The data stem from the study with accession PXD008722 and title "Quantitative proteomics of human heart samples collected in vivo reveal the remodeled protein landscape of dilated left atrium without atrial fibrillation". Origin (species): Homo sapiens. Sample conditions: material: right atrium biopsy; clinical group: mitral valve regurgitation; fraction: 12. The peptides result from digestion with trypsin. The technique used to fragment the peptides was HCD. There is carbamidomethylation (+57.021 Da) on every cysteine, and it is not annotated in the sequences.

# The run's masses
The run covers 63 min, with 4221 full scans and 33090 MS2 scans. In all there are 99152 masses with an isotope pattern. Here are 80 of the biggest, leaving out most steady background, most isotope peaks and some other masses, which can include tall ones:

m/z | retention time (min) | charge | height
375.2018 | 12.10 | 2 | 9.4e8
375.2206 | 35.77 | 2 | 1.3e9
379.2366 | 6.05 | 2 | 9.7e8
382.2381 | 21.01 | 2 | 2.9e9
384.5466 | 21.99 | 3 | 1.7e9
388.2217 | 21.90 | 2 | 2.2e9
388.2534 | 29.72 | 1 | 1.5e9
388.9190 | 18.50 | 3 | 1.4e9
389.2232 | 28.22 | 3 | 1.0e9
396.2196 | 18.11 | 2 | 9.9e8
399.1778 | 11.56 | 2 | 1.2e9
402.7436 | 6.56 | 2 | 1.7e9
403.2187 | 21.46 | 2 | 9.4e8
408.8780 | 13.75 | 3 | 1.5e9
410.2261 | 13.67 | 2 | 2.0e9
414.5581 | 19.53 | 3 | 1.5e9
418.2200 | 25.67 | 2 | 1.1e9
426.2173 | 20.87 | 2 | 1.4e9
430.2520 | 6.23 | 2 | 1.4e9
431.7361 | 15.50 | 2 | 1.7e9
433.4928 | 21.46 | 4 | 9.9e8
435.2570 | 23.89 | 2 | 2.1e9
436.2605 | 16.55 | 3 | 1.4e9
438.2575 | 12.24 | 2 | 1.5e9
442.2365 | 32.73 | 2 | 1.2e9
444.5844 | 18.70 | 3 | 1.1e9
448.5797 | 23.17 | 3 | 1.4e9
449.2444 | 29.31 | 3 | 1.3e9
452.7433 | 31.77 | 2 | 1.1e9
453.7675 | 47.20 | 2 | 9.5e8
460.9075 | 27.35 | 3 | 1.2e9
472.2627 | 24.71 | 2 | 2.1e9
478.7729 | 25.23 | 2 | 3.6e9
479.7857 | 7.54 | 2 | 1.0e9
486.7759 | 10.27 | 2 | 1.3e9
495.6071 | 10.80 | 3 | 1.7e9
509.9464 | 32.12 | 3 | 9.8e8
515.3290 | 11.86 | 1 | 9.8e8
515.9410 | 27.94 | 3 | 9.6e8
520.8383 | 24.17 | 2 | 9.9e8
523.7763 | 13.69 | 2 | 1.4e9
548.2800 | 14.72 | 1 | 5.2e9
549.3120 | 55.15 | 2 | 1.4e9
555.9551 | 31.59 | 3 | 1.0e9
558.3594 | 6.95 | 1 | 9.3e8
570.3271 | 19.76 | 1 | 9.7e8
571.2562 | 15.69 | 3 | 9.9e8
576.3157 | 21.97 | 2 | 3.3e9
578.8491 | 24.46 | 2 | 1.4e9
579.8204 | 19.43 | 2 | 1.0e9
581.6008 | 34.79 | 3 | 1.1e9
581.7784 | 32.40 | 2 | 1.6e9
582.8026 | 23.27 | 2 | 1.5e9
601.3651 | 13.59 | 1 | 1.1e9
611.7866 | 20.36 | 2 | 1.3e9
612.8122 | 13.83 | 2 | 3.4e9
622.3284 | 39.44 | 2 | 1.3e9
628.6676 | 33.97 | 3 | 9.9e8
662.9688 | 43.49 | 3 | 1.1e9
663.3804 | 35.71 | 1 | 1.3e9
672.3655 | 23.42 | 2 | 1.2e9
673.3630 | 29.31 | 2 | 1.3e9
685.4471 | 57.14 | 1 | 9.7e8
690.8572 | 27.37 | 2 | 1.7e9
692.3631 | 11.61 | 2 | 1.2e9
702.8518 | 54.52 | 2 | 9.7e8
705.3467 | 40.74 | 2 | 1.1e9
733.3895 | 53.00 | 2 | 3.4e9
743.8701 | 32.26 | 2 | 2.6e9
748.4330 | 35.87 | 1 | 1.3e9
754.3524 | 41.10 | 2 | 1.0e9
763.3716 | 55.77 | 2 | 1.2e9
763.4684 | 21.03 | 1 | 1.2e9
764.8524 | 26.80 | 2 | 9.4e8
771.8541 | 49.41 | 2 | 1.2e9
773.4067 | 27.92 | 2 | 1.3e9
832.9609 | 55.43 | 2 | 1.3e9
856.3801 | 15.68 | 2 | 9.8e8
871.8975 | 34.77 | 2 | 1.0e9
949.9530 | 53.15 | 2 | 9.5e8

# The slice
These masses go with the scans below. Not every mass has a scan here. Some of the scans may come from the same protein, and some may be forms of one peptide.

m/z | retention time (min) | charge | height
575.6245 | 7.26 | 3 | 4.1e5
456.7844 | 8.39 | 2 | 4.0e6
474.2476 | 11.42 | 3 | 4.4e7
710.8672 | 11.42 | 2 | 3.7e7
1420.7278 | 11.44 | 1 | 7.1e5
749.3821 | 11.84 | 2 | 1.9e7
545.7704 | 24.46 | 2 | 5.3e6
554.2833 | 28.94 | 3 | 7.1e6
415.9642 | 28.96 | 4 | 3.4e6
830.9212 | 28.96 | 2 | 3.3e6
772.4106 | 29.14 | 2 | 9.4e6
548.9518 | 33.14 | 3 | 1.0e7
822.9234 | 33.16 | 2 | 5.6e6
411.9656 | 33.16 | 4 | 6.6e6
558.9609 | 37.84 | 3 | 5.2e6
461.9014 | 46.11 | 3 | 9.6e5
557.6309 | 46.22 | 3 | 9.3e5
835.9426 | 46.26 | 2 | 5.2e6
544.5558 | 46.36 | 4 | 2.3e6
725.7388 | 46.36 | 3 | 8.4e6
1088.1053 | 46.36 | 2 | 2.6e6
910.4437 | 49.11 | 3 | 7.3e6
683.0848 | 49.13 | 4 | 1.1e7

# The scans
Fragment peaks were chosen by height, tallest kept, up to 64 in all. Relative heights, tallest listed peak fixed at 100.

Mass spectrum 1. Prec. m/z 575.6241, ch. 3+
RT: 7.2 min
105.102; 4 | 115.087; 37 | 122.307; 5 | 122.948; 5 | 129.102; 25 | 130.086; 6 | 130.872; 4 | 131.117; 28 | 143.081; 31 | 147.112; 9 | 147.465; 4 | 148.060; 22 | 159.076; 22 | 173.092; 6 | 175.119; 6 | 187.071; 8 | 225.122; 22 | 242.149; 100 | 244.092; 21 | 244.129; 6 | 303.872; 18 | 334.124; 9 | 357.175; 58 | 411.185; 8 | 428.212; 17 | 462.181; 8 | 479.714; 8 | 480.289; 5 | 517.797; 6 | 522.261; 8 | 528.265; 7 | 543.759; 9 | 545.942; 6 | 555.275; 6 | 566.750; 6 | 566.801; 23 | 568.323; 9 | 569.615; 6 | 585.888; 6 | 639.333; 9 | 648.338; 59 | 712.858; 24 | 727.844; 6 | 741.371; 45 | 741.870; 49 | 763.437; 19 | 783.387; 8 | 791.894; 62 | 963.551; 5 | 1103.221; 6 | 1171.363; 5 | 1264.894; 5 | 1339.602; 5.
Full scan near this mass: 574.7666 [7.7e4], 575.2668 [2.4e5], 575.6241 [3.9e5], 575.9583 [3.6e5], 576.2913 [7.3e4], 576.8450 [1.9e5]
Peaks accounted for: 791.894 y15^2, 648.338 y12^2, 741.870 y14^2 M+1, 741.371 y14^2, 115.087 a2, 143.081 b2, 129.102 y1-18, 712.858 y13^2, 763.437 y7, 147.112 y1, 568.323 y11^2, 639.333 y12-18^2, 783.387 y15-17^2, 528.265 y15^3, 130.086 y1-17, 569.615 parent-18^3, 244.129 b3, 517.797 y10^2, 963.551 y9
Putative peptide: AATGECTATVGKRSSTK
How sure: 0.99
Protein: Kininogen-1 (KNG1, P01042)

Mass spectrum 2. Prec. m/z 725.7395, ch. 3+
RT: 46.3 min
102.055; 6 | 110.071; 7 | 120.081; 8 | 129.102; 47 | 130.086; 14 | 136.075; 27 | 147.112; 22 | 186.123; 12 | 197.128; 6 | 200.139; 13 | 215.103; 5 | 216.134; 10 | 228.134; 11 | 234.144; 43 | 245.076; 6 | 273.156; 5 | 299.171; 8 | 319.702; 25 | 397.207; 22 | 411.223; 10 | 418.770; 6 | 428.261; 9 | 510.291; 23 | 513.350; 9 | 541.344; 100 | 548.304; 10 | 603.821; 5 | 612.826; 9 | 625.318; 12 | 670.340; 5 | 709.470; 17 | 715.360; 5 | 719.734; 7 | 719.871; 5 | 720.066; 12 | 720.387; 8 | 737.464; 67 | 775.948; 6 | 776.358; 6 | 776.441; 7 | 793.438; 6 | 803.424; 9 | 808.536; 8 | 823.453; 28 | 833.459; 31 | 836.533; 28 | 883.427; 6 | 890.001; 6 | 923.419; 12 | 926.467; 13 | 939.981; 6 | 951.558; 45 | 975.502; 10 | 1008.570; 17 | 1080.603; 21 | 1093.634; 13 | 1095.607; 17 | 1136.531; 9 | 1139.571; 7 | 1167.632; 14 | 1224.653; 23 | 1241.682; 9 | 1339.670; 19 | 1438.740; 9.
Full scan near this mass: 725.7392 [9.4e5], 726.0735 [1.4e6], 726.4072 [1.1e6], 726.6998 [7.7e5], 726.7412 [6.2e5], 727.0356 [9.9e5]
Peaks accounted for: 541.344 b5, 737.464 b7, 129.102 y1-18, 951.558 b9, 234.144 y2, 833.459 b16^2, 823.453 y7, 836.533 b8, 136.075 immonium Y, 319.702 b6^2, 1224.653 b12, 510.291 y4, 147.112 y1, 397.207 y3, 1080.603 b10, 1339.670 y12, 1095.607 y10, 709.470 a7, 1008.570 y9, 1167.632 b11, 130.086 y1-17, 625.318 y5, 186.123 int GK, 720.066 parent-17^3, 411.223 int PVVD, 216.134 y2-18, 548.304 y10^2, 428.261 b4, 612.826 b12^2, 513.350 a5, 1438.740 y13, 808.536 a8, 719.734 parent-18^3, 890.001 b17^2, 102.055 immonium E, 418.770 b8^2, 245.076 int DE, 197.128 int PV, 775.948 b15^2, 603.821 b12-18^2, 719.871 y13^2, 670.340 y12^2, 273.156 int SGK, 215.103 int VD
Putative peptide: RISALPVVDESGKVVDIYSK
How sure: 0.99
Protein: 5'-AMP-activated protein kinase subunit gamma-2 (PRKAG2, Q9UGJ0)

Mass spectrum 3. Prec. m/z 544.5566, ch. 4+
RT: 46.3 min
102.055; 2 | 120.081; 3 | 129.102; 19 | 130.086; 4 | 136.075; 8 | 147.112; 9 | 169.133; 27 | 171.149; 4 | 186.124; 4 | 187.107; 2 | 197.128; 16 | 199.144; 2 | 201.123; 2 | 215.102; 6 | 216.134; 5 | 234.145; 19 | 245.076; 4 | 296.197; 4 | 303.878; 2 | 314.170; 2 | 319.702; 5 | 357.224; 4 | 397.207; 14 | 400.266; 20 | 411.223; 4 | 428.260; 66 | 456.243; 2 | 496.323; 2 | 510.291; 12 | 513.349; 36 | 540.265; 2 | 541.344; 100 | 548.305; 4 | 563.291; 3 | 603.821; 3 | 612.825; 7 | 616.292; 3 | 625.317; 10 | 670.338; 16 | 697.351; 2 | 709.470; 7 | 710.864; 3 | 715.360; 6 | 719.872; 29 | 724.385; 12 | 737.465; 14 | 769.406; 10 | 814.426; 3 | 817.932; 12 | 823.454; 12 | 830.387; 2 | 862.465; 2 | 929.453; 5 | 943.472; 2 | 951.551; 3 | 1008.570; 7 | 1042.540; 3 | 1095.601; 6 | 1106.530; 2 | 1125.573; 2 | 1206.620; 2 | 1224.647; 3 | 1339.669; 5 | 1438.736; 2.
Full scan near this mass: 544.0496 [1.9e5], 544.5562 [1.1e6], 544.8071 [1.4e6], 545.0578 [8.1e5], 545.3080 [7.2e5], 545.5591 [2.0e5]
The same neutral mass as scan 2, in a different charge state and at about the same time. Shared peaks include scan 2's y7, y9, y10, y10^2, y12, y12^2, y13 and y13^2.
Peaks accounted for: 541.344 b5, 428.260 b4, 513.349 a5, 719.872 y13^2, 169.133 int PV-28, 400.266 a4, 129.102 y1-18, 234.145 y2, 197.128 int PV, 670.338 y12^2, 737.465 b7, 397.207 y3, 724.385 y6, 823.454 y7, 510.291 y4, 817.932 y15^2, 769.406 y14^2, 625.317 y5, 147.112 y1, 136.075 immonium Y, 709.470 a7, 1008.570 y9, 612.825 b12^2, 1095.601 y10, 215.102 int VD, 1339.669 y12, 319.702 b6^2, 216.134 y2-18, 548.305 y10^2, 171.149 int VV-28, 296.197 int PVV, 411.223 int PVVD, 130.086 y1-17, 245.076 int DE, 186.124 int GK, 357.224 b3, 603.821 b12-18^2, 710.864 y13-18^2, 1224.647 b12, 951.551 b9, 1438.736 y13, 314.170 int VVD, 201.123 int IS, 199.144 int VV, 102.055 immonium E, 540.265 int PVVDE, 187.107 int VD-28
Putative peptide: RISALPVVDESGKVVDIYSK
How sure: 0.99
Protein: 5'-AMP-activated protein kinase subunit gamma-2 (PRKAG2, Q9UGJ0)

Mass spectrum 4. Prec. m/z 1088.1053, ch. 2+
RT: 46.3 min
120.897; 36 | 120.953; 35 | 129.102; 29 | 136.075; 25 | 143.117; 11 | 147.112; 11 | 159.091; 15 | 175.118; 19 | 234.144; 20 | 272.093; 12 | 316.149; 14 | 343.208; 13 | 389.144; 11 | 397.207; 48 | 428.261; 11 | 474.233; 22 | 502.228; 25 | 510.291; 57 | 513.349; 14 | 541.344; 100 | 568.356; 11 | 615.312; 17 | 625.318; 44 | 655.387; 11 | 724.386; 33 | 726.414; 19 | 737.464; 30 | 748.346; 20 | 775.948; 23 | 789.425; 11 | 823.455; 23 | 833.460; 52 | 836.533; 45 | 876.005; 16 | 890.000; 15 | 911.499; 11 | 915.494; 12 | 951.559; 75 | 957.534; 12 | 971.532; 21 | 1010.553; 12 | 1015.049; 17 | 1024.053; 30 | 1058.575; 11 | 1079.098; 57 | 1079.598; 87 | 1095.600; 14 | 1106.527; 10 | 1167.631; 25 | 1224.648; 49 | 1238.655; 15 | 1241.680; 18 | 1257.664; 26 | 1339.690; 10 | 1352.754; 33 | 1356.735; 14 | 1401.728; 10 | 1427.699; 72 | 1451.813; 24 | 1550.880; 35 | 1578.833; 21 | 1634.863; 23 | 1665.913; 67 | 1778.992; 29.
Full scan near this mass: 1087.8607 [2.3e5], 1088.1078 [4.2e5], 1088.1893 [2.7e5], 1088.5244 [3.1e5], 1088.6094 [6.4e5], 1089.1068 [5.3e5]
The same neutral mass as scan 2, at another charge and at about the same time. The peaks in common include that scan's b17^2, y1, y2, y3, y4, y5, y7 and y10.
Peaks accounted for: 541.344 b5, 1079.598 parent-17^2, 951.559 b9, 1665.913 b16, 510.291 y4, 1079.098 parent-18^2, 833.460 b16^2, 1224.648 b12, 397.207 y3, 836.533 b8, 625.318 y5, 1550.880 b15, 1352.754 b13, 724.386 y6, 737.464 b7, 129.102 y1-18, 1778.992 b17, 136.075 immonium Y, 1167.631 b11, 1451.813 b14, 775.948 b15^2, 1634.863 y15, 823.455 y7, 971.532 b18^2, 234.144 y2, 726.414 b14^2, 1015.049 b19^2, 890.000 b17^2, 1095.600 y10, 513.349 a5, 147.112 y1, 428.261 b4
Putative peptide: RISALPVVDESGKVVDIYSK
How sure: 0.99
Protein: 5'-AMP-activated protein kinase subunit gamma-2 (PRKAG2, Q9UGJ0)

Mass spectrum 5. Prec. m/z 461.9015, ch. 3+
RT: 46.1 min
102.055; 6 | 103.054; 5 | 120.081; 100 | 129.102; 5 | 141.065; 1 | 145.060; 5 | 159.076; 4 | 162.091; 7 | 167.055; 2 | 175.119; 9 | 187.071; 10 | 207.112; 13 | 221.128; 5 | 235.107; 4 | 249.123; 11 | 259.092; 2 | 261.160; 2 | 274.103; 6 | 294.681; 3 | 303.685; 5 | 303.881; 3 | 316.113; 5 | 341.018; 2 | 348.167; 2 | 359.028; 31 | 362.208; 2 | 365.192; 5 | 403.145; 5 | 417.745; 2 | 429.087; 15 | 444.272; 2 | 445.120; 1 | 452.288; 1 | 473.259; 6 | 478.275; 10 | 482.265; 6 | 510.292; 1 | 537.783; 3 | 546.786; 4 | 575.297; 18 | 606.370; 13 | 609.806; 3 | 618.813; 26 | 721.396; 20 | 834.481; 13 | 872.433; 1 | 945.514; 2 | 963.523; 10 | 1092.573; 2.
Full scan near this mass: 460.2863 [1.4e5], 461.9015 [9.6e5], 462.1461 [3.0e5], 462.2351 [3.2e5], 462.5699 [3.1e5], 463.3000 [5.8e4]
Peaks accounted for: 120.081 immonium F, 618.813 y10^2, 721.396 y5, 575.297 y9^2, 207.112 a2, 606.370 y4, 834.481 y6, 478.275 y3, 963.523 y7, 187.071 int GE, 175.119 y1, 482.265 y7^2, 473.259 y7-18^2, 102.055 immonium E, 274.103 int SGE, 316.113 int GEE, 365.192 y2, 303.685 y4^2, 403.145 int SGEE, 145.060 int SG, 235.107 b2, 159.076 int GE-28, 546.786 y8^2, 609.806 y10-18^2, 537.783 y8-18^2, 417.745 y6^2, 259.092 int EE, 348.167 y2-17, 1092.573 y8, 945.514 y7-18
Putative peptide: FSGEELDKLW[Trp->Kynurenin]R
How sure: 0.90
Protein: Alpha-2-macroglobulin receptor-associated protein (LRPAP1, P30533)

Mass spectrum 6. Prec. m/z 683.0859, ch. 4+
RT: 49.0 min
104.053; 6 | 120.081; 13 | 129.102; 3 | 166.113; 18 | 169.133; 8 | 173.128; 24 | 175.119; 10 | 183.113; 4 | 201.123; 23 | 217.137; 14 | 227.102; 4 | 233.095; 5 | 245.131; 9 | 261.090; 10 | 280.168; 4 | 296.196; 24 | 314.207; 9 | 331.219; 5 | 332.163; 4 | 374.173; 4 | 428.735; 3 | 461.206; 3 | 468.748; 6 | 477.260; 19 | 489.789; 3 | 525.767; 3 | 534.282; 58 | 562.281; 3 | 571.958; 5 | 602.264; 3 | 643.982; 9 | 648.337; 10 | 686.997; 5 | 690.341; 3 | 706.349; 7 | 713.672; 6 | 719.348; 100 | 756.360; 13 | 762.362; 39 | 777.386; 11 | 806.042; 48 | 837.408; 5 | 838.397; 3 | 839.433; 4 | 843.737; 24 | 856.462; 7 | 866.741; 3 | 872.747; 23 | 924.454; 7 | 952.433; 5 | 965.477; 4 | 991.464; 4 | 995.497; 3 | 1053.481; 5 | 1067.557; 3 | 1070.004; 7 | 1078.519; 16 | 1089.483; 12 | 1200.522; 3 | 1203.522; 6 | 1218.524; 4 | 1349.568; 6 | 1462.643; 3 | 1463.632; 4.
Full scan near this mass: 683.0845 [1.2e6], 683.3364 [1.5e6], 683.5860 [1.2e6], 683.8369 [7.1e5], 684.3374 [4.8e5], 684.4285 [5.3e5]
Peaks accounted for: 719.348 y18^3, 534.282 y9^2, 806.042 y20^3, 762.362 y19^3, 843.737 y21^3, 173.128 a2, 296.196 b3-18, 201.123 b2, 872.747 y22^3, 477.260 y8^2, 166.113 y2^2, 1078.519 y18^2, 217.137 int LM-28, 120.081 immonium F, 175.119 y1, 648.337 y11^2, 261.090 int ME, 314.207 b3, 643.982 y16^3, 245.131 int LM, 856.462 y7, 1070.004 y18-17^2, 104.053 immonium M, 468.748 y8-17^2, 233.095 int ME-28, 571.958 y14^3, 331.219 y2, 686.997 y17^3, 227.102 int EP, 839.433 y7-17, 280.168 y4^2, 183.113 b2-18, 332.163 int SLM, 965.477 y16^2, 374.173 int LME, 525.767 y9-17^2, 461.206 int SLME, 1067.557 y9, 428.735 y7^2
Putative peptide: LSLMEPESEFRDIDNPPAEVERR
How sure: 0.99
Protein: Perilipin-1 (PLIN1, O60240)

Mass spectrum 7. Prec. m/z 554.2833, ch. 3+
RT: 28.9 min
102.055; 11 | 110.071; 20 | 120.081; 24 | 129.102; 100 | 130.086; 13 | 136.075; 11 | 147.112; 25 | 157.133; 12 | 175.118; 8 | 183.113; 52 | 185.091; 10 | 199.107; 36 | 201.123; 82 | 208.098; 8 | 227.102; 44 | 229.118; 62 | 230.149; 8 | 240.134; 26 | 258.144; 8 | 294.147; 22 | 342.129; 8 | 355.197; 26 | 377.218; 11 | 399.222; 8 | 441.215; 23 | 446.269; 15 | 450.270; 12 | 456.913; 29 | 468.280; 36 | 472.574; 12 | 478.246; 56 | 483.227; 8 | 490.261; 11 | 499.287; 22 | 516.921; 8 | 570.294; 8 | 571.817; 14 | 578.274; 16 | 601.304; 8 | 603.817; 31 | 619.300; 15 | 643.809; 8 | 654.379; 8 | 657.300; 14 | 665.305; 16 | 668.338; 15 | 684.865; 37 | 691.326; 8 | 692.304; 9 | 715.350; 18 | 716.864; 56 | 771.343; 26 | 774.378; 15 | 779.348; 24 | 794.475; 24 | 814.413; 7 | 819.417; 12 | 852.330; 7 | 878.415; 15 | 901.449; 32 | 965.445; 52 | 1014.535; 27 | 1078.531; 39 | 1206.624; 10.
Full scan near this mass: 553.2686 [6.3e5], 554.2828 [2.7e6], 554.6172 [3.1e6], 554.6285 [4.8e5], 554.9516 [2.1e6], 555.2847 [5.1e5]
Peaks accounted for: 129.102 y1-18, 201.123 a2, 229.118 b2, 478.246 y12^3, 716.864 y12^2, 965.445 y8, 227.102 int PE, 1078.531 y9, 684.865 y12-64^2, 468.280 int PEKL, 199.107 int PE-28, 901.449 y8-64, 603.817 y10^2, 1014.535 y9-64, 355.197 int PEK, 240.134 int EK-18, 147.112 y1, 779.348 y6, 120.081 immonium F, 441.215 y3, 294.147 y2, 110.071 immonium H, 715.350 y6-64, 665.305 y5, 578.274 y4, 774.378 y13^2, 878.415 y7, 668.338 y11^2, 571.817 y10-64^2, 130.086 y1-17, 377.218 y3-64, 102.055 immonium E, 490.261 b9-17^2, 1206.624 y10, 342.129 int DPE, 654.379 int PEKLSV, 601.304 y5-64, 258.144 int EK, 483.227 y8^2, 230.149 y2-64, 814.413 y7-64
Putative peptide: IDPEKLSVNSHFM[Oxidation]K
How sure: 0.99
Protein: Acyl carrier protein, mitochondrial (NDUFAB1, O14561)

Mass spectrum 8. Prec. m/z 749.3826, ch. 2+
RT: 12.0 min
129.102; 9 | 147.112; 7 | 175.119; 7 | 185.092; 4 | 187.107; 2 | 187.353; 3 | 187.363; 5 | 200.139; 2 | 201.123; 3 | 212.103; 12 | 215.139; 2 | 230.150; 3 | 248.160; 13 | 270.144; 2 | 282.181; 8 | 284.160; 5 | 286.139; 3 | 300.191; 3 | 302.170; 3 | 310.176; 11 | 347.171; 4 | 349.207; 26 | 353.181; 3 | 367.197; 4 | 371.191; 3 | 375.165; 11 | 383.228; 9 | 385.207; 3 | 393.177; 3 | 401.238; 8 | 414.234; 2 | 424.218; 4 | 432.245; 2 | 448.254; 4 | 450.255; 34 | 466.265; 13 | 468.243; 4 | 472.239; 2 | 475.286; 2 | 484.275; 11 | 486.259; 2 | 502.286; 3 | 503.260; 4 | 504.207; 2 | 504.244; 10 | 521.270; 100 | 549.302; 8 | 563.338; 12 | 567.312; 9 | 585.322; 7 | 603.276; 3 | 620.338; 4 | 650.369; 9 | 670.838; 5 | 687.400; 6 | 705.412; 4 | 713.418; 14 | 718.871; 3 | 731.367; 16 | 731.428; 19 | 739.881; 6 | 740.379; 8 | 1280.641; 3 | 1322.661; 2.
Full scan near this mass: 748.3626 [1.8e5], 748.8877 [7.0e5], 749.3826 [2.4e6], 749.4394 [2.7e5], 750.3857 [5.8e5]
Peaks accounted for: 129.102 y1-18, 740.379 parent-17^2, 147.112 y1, 739.881 parent-18^2, 284.160 b3-17, 424.218 b9-17^2, 371.191 b4-17, 200.139 b2, 486.259 y4-18
Putative peptide: AKTSGKFSGEELDK isolated at M+1
How sure: 0.15
Close rivals: FPWGPRAHAETTK 0.15; something else 0.70
More than one sequence is compatible with the scan.
Protein: Alpha-2-macroglobulin receptor-associated protein (LRPAP1, P30533), if the peptide is right

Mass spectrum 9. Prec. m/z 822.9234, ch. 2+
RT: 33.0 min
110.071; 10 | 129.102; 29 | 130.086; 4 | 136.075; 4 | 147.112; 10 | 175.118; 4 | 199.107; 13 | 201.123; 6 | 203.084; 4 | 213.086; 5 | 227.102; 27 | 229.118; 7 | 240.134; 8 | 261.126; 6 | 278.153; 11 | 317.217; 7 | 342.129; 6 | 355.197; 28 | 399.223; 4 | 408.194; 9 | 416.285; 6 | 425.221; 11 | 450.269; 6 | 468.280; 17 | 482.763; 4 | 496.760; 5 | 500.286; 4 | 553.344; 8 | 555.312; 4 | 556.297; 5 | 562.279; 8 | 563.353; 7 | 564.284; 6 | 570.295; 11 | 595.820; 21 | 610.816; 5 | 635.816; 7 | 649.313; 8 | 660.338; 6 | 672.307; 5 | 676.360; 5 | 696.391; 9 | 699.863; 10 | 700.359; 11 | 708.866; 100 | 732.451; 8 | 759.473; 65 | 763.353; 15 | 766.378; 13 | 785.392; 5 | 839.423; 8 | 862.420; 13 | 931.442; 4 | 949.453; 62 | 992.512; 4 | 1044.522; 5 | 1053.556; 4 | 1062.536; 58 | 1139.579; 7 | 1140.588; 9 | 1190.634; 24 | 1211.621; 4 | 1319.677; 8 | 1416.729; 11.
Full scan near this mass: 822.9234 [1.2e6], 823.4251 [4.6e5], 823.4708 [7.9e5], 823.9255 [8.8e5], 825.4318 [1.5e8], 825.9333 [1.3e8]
Relative to scan 7, this peptide measures about 16.00 Da lighter. Shared peaks include scan 7's b2 and y1. Shifted by that mass: that scan's y2 to 278.153, y3 to 425.221, y4 to 562.279, y5 to 649.313, y6 to 763.353.
Peaks accounted for: 708.866 y12^2, 949.453 y8, 1062.536 y9, 129.102 y1-18, 355.197 int PEK, 227.102 int PE, 1190.634 y10, 595.820 y10^2, 468.280 int PEKL, 763.353 y6, 199.107 int PE-28, 862.420 y7, 766.378 y13^2, 700.359 y12-17^2, 425.221 y3, 1416.729 y12, 278.153 y2, 110.071 immonium H, 147.112 y1, 699.863 y12-18^2, 696.391 b6, 408.194 y3-17, 1319.677 y11, 562.279 y4, 649.313 y5, 229.118 b2, 660.338 y11^2, 342.129 int DPE, 261.126 y2-17, 201.123 a2, 610.816 b11^2, 213.086 int DP, 1044.522 y9-18, 555.312 int PEKLS, 130.086 y1-17, 931.442 y8-18
Putative peptide: IDPEKLSVNSHFMK
How sure: 0.99
Protein: Acyl carrier protein, mitochondrial (NDUFAB1, O14561)

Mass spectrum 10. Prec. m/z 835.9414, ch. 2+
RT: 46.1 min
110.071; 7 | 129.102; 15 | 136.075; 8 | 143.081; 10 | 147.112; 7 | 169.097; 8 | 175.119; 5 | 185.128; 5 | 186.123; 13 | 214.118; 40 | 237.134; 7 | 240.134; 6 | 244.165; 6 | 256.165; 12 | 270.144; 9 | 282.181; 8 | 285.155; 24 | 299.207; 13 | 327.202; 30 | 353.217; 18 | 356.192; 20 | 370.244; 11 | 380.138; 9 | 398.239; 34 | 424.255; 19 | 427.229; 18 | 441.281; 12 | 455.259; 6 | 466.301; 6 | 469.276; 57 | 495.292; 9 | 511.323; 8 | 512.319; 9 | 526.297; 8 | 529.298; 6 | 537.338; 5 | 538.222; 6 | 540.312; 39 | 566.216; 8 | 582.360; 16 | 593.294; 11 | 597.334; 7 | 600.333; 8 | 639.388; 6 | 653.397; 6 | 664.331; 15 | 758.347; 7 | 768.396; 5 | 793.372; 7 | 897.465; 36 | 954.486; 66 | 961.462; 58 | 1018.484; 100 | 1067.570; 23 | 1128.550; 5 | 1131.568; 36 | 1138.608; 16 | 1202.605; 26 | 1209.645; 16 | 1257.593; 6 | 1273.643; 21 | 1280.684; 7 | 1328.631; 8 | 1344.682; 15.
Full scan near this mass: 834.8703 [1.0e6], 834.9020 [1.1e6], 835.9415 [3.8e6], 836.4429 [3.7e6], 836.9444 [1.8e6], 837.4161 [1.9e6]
Peaks accounted for: 1018.484 y10, 954.486 y10-64, 961.462 y9, 469.276 b6, 214.118 b3, 540.312 b7, 1131.568 y11, 897.465 y9-64, 398.239 b5, 327.202 b4, 1202.605 y12, 1067.570 y11-64, 1273.643 y13, 1138.608 y12-64, 1209.645 y13-64, 664.331 y6, 1344.682 y14, 129.102 y1-18, 186.123 a3, 299.207 a4, 256.165 int AAL, 441.281 a6, 370.244 a5, 593.294 y5, 143.081 b2, 512.319 a7, 169.097 int PA, 600.333 y6-64, 1280.684 y14-64, 793.372 y7, 147.112 y1, 653.397 b8, 529.298 y5-64, 185.128 int AL
Putative peptide: AAALAAALGPAEAGM[Oxidation]LEK
How sure: 0.99
Protein: 5'-AMP-activated protein kinase subunit gamma-2 (PRKAG2, Q9UGJ0)

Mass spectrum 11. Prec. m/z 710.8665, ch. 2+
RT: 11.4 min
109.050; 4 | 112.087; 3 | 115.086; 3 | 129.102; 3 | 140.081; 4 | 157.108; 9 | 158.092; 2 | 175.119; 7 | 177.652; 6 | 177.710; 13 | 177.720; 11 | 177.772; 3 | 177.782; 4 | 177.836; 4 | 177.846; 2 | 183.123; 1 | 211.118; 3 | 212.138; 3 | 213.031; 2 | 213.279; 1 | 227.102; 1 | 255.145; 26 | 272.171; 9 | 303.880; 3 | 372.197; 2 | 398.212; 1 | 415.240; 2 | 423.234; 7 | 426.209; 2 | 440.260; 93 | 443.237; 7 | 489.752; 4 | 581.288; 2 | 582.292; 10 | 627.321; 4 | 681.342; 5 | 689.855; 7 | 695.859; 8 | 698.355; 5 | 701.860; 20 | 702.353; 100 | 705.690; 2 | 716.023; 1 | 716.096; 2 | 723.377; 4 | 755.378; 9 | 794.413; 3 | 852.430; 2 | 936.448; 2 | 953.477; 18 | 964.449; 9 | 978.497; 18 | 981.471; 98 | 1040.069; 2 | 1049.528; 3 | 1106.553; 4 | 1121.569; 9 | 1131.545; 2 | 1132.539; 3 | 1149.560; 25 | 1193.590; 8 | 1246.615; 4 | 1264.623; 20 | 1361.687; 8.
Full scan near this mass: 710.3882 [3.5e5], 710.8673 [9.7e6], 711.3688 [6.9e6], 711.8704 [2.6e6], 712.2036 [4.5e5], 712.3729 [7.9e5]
Peaks accounted for: 702.353 parent-17^2, 981.471 b11, 440.260 y4, 255.145 y2-17, 1149.560 b13, 1264.623 y14, 701.860 parent-18^2, 953.477 a11, 978.497 y10, 1121.569 a13, 157.108 y1-18, 964.449 b11-17, 272.171 y2, 755.378 b9, 1193.590 y13, 423.234 y4-17, 175.119 y1, 443.237 b5, 698.355 b8, 723.377 y7, 489.752 y10^2, 1246.615 b14, 627.321 b7, 1106.553 y12, 1132.539 b13-17, 1049.528 y11, 112.087 immonium R-17, 794.413 y8, 211.118 b2-17, 1131.545 b13-18, 415.240 a5, 426.209 b5-17, 372.197 b4, 852.430 b10, 158.092 y1-17, 227.102 int PE
Putative peptide: RASGAPSAGPEPAPR
How sure: 0.99
Protein: Perilipin-1 (PLIN1, O60240)

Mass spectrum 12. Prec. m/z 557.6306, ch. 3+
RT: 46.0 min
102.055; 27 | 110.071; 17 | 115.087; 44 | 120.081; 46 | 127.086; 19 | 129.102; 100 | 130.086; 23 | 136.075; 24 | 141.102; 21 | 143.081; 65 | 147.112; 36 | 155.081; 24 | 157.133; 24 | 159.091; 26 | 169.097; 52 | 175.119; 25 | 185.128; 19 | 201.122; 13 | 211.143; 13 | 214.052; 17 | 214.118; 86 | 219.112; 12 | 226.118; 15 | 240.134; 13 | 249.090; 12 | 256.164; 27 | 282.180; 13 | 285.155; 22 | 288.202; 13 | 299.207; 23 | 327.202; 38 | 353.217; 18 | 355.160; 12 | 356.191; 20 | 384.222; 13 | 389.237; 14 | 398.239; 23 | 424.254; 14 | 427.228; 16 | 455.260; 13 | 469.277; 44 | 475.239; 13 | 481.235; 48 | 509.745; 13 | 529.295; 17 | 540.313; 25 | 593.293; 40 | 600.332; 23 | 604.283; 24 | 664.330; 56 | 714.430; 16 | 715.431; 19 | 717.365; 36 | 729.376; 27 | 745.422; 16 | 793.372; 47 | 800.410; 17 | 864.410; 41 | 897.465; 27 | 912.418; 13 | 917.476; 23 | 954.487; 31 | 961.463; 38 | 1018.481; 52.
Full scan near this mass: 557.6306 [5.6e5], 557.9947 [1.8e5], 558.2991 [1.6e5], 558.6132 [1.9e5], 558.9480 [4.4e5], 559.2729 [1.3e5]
The same neutral mass as scan 10, at another charge and at about the same time. The peaks in common include scan 10's b6, b7, y1, y5, y6, y7, y9 and y10.
Peaks accounted for: 129.102 y1-18, 214.118 b3, 143.081 b2, 664.330 y6, 1018.481 y10, 169.097 int PA, 481.235 y9^2, 793.372 y7, 115.087 a2, 469.277 b6, 864.410 y8, 593.293 y5, 961.463 y9, 327.202 b4, 147.112 y1, 954.487 y10-64, 729.376 y15^2, 897.465 y9-64, 102.055 immonium E, 256.164 int AAL, 540.313 b7, 155.081 int GP, 157.133 int AL-28, 130.086 y1-17, 398.239 b5, 600.332 y6-64, 299.207 a4, 141.102 int PA-28, 127.086 int GP-28, 185.128 int AL, 800.410 y8-64, 529.295 y5-64, 226.118 int GPA, 389.237 y3, 509.745 y10^2, 355.160 int GPAE
Putative peptide: AAALAAALGPAEAGM[Oxidation]LEK
How sure: 0.99
Protein: 5'-AMP-activated protein kinase subunit gamma-2 (PRKAG2, Q9UGJ0)

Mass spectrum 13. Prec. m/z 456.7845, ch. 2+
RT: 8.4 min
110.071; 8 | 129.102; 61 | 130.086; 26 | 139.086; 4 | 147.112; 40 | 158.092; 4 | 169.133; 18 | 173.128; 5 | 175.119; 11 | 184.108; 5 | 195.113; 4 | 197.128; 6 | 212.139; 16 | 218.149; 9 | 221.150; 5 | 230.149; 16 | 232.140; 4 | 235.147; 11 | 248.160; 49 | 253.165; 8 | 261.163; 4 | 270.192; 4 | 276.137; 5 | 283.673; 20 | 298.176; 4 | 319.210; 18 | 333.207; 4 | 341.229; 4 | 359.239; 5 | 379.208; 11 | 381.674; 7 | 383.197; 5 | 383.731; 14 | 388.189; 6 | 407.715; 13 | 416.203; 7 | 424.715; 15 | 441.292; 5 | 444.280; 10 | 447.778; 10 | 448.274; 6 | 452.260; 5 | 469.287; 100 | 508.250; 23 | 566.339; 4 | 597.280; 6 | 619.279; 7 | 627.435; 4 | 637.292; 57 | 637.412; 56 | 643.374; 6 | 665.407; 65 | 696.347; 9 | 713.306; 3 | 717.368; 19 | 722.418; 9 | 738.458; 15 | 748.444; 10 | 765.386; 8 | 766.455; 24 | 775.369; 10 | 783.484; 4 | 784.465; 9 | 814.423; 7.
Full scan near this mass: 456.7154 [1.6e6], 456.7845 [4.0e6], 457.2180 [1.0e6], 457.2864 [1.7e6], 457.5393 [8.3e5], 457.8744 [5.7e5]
Peaks accounted for: 469.287 b4, 665.407 b6, 129.102 y1-18, 637.412 a6, 248.160 y2, 147.112 y1, 130.086 y1-17, 766.455 b7, 283.673 b5^2, 169.133 int PV-28, 230.149 y2-18, 738.458 a7, 383.731 b7^2, 235.147 b4^2, 748.444 b7-18, 444.280 y4, 447.778 parent-18^2, 253.165 b2-17, 197.128 int PV, 448.274 parent-17^2, 643.374 y6, 441.292 a4, 452.260 b4-17, 333.207 b6^2, 298.176 int PVT, 566.339 b5, 341.229 b3, 270.192 b2
Putative peptide: LRAQPVTK
How sure: 0.99
Protein: GTPase IMAP family member 8 (GIMAP8, Q8ND71)

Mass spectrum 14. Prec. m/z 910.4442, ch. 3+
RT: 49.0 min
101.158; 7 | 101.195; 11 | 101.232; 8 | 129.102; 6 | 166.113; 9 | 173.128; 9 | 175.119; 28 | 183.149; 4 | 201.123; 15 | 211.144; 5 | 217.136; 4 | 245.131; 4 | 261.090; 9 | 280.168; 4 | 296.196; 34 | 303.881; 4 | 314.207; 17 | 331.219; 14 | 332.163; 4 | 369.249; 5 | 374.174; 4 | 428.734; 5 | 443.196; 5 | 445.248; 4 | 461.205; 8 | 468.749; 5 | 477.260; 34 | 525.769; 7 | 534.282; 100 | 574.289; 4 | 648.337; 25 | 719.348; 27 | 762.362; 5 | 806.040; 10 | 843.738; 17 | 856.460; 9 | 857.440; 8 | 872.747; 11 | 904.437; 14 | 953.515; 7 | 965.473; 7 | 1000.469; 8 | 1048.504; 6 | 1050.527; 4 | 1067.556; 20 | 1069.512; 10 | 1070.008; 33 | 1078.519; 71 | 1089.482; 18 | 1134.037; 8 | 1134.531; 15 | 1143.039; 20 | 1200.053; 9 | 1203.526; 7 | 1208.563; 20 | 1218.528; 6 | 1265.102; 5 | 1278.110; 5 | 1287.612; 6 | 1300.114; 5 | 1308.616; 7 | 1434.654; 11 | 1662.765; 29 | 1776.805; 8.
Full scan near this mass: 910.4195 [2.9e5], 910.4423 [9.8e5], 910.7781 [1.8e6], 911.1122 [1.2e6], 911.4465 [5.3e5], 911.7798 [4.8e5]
Same neutral mass as scan 6, in a different charge state and at about the same time. The peaks in common include scan 6's y9, y9^2, y11^2, y16^2, y18^2, y20^3, y21^3 and y22^3.
Peaks accounted for: 534.282 y9^2, 1078.519 y18^2, 296.196 b3-18, 477.260 y8^2, 1070.008 y18-17^2, 1662.765 b14, 175.119 y1, 648.337 y11^2, 1208.563 y20^2, 1067.556 y9, 1143.039 y19^2, 314.207 b3, 843.738 y21^3, 201.123 b2, 1134.531 y19-17^2, 904.437 parent-18^3, 331.219 y2, 872.747 y22^3, 1434.654 b12, 1069.512 y18-18^2, 806.040 y20^3, 856.460 y7, 261.090 int ME, 166.113 y2^2, 173.128 a2, 1200.053 b21^2, 857.440 y14^2, 1134.037 y19-18^2, 1776.805 b15, 461.205 int SLME, 953.515 y8, 965.473 y16^2, 1308.616 y22^2, 525.769 y9-17^2, 1265.102 y21^2, 1300.114 y22-17^2, 428.734 y7^2, 468.749 y8-17^2, 1278.110 b22^2, 374.174 int LME, 245.131 int LM, 1050.527 y9-17, 332.163 int SLM, 445.248 b4, 217.136 int LM-28, 280.168 y4^2, 574.289 b5
Putative peptide: LSLMEPESEFRDIDNPPAEVERR
How sure: 0.99
Protein: Perilipin-1 (PLIN1, O60240)

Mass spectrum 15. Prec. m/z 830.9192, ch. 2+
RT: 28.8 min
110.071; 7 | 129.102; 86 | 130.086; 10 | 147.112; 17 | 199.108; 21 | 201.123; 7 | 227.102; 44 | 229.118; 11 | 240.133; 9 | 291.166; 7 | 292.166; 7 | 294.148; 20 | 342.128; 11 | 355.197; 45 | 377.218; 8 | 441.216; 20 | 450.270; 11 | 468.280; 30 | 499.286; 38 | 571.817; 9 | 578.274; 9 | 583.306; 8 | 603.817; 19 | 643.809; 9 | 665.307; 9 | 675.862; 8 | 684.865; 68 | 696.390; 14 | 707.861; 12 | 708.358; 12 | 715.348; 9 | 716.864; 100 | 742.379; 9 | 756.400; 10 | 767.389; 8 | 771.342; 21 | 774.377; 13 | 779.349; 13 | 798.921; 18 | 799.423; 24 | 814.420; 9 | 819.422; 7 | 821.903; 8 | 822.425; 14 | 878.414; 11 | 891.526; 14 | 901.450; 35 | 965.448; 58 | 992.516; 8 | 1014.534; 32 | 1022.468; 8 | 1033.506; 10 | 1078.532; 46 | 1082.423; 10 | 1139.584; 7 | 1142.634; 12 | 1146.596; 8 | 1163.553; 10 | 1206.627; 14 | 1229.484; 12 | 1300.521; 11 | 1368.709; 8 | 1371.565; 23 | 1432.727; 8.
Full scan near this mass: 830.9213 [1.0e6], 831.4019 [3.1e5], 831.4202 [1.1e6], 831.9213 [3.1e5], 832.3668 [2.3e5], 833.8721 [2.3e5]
The same neutral mass as scan 7, in a different charge state and at about the same time. Recurring here: scan 7's y6, y7, y8, y9, y10, y10^2, y12^2 and y13^2.
Peaks accounted for: 716.864 y12^2, 129.102 y1-18, 684.865 y12-64^2, 965.448 y8, 1078.532 y9, 355.197 int PEK, 901.450 y8-64, 1014.534 y9-64, 468.280 int PEKL, 799.423 parent-64^2 M+1, 441.216 y3, 294.148 y2, 603.817 y10^2, 798.921 parent-64^2, 147.112 y1, 1206.627 y10, 696.390 b6, 779.349 y6, 774.377 y13^2, 708.358 y12-17^2, 1142.634 y10-64, 707.861 y12-18^2, 878.414 y7, 342.128 int DPE, 229.118 b2, 130.086 y1-17, 578.274 y4, 715.348 y6-64, 571.817 y10-64^2, 814.420 y7-64, 742.379 y13-64^2, 665.307 y5, 377.218 y3-64, 583.306 b5, 1432.727 y12, 201.123 a2, 110.071 immonium H
Putative peptide: IDPEKLSVNSHFM[Oxidation]K
How sure: 0.99
Protein: Acyl carrier protein, mitochondrial (NDUFAB1, O14561)

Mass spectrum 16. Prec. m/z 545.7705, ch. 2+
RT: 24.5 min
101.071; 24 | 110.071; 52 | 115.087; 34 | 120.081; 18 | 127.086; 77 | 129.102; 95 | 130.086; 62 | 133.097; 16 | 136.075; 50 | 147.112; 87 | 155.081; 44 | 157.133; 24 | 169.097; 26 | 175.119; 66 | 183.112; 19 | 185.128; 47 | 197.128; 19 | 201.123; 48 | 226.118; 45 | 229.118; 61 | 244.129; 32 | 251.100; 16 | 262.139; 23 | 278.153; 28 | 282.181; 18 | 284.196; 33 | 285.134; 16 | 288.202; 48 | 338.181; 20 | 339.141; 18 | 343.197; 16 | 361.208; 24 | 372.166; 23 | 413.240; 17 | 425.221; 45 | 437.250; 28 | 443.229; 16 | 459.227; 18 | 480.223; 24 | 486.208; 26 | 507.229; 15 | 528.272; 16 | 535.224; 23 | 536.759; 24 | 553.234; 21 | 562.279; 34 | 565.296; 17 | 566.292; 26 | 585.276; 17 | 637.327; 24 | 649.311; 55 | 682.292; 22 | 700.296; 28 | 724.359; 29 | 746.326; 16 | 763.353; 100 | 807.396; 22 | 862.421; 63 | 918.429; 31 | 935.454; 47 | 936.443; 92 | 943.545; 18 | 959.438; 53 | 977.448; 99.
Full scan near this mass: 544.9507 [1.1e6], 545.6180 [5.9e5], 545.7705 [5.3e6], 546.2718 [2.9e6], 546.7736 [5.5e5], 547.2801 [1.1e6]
Relative to scan 9, the neutral mass is about 554.31 Da lighter. Recurring here: scan 9's y1, y2, y3, y4, y5, y6 and y7.
Peaks accounted for: 763.353 y6, 977.448 y8, 129.102 y1-18, 147.112 y1, 862.421 y7, 130.086 y1-17, 229.118 b2, 649.311 y5, 959.438 y8-18, 110.071 immonium H, 201.123 a2, 425.221 y3, 562.279 y4, 278.153 y2, 486.208 int NSHF, 536.759 parent-18^2, 480.223 y8-18^2, 372.166 int SHF, 120.081 immonium F, 339.141 int NSH, 746.326 y6-17
Putative peptide: LS[Formyl]VNSHFMK
How sure: 0.90
Protein: Acyl carrier protein, mitochondrial (NDUFAB1, O14561)

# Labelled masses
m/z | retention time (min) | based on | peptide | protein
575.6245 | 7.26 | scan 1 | AATGECTATVGKRSSTK | KNG1
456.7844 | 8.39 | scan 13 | LRAQPVTK | GIMAP8
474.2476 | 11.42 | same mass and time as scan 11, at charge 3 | RASGAPSAGPEPAPR | PLIN1
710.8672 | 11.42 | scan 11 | RASGAPSAGPEPAPR | PLIN1
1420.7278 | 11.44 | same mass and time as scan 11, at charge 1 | RASGAPSAGPEPAPR | PLIN1
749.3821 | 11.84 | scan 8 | AKTSGKFSGEELDK isolated at M+1 (only a guess) | LRPAP1, if the peptide is right
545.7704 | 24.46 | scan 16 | LS[Formyl]VNSHFMK | NDUFAB1
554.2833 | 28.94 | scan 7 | IDPEKLSVNSHFM[Oxidation]K | NDUFAB1
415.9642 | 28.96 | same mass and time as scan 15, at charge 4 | IDPEKLSVNSHFM[Oxidation]K | NDUFAB1
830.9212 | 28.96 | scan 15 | IDPEKLSVNSHFM[Oxidation]K | NDUFAB1
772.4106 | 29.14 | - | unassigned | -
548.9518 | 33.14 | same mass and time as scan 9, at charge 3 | IDPEKLSVNSHFMK | NDUFAB1
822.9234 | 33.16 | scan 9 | IDPEKLSVNSHFMK | NDUFAB1
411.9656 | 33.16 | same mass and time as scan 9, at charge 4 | IDPEKLSVNSHFMK | NDUFAB1
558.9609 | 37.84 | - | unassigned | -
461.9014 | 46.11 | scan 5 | FSGEELDKLW[Trp->Kynurenin]R | LRPAP1
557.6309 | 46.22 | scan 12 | AAALAAALGPAEAGM[Oxidation]LEK | PRKAG2
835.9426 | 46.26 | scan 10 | AAALAAALGPAEAGM[Oxidation]LEK | PRKAG2
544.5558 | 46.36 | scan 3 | RISALPVVDESGKVVDIYSK | PRKAG2
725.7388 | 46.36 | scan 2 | RISALPVVDESGKVVDIYSK | PRKAG2
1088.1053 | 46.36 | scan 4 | RISALPVVDESGKVVDIYSK | PRKAG2
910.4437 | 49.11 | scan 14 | LSLMEPESEFRDIDNPPAEVERR | PLIN1
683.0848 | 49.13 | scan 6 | LSLMEPESEFRDIDNPPAEVERR | PLIN1

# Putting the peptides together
- Scans 2, 3, 4, 10 and 12: 2 peptides of 5'-AMP-activated protein kinase subunit gamma-2 (PRKAG2, Q9UGJ0). These scans cover residues 228-245 and 456-475 of its 569 residues.
- Scans 6, 11 and 14: 2 peptides of Perilipin-1 (PLIN1, O60240). These scans cover residues 407-429 and 434-448 of its 522 residues.
- Scans 7, 9, 15 and 16: 2 peptides of Acyl carrier protein, mitochondrial (NDUFAB1, O14561). These scans cover residues 93-106 of its 156 residues.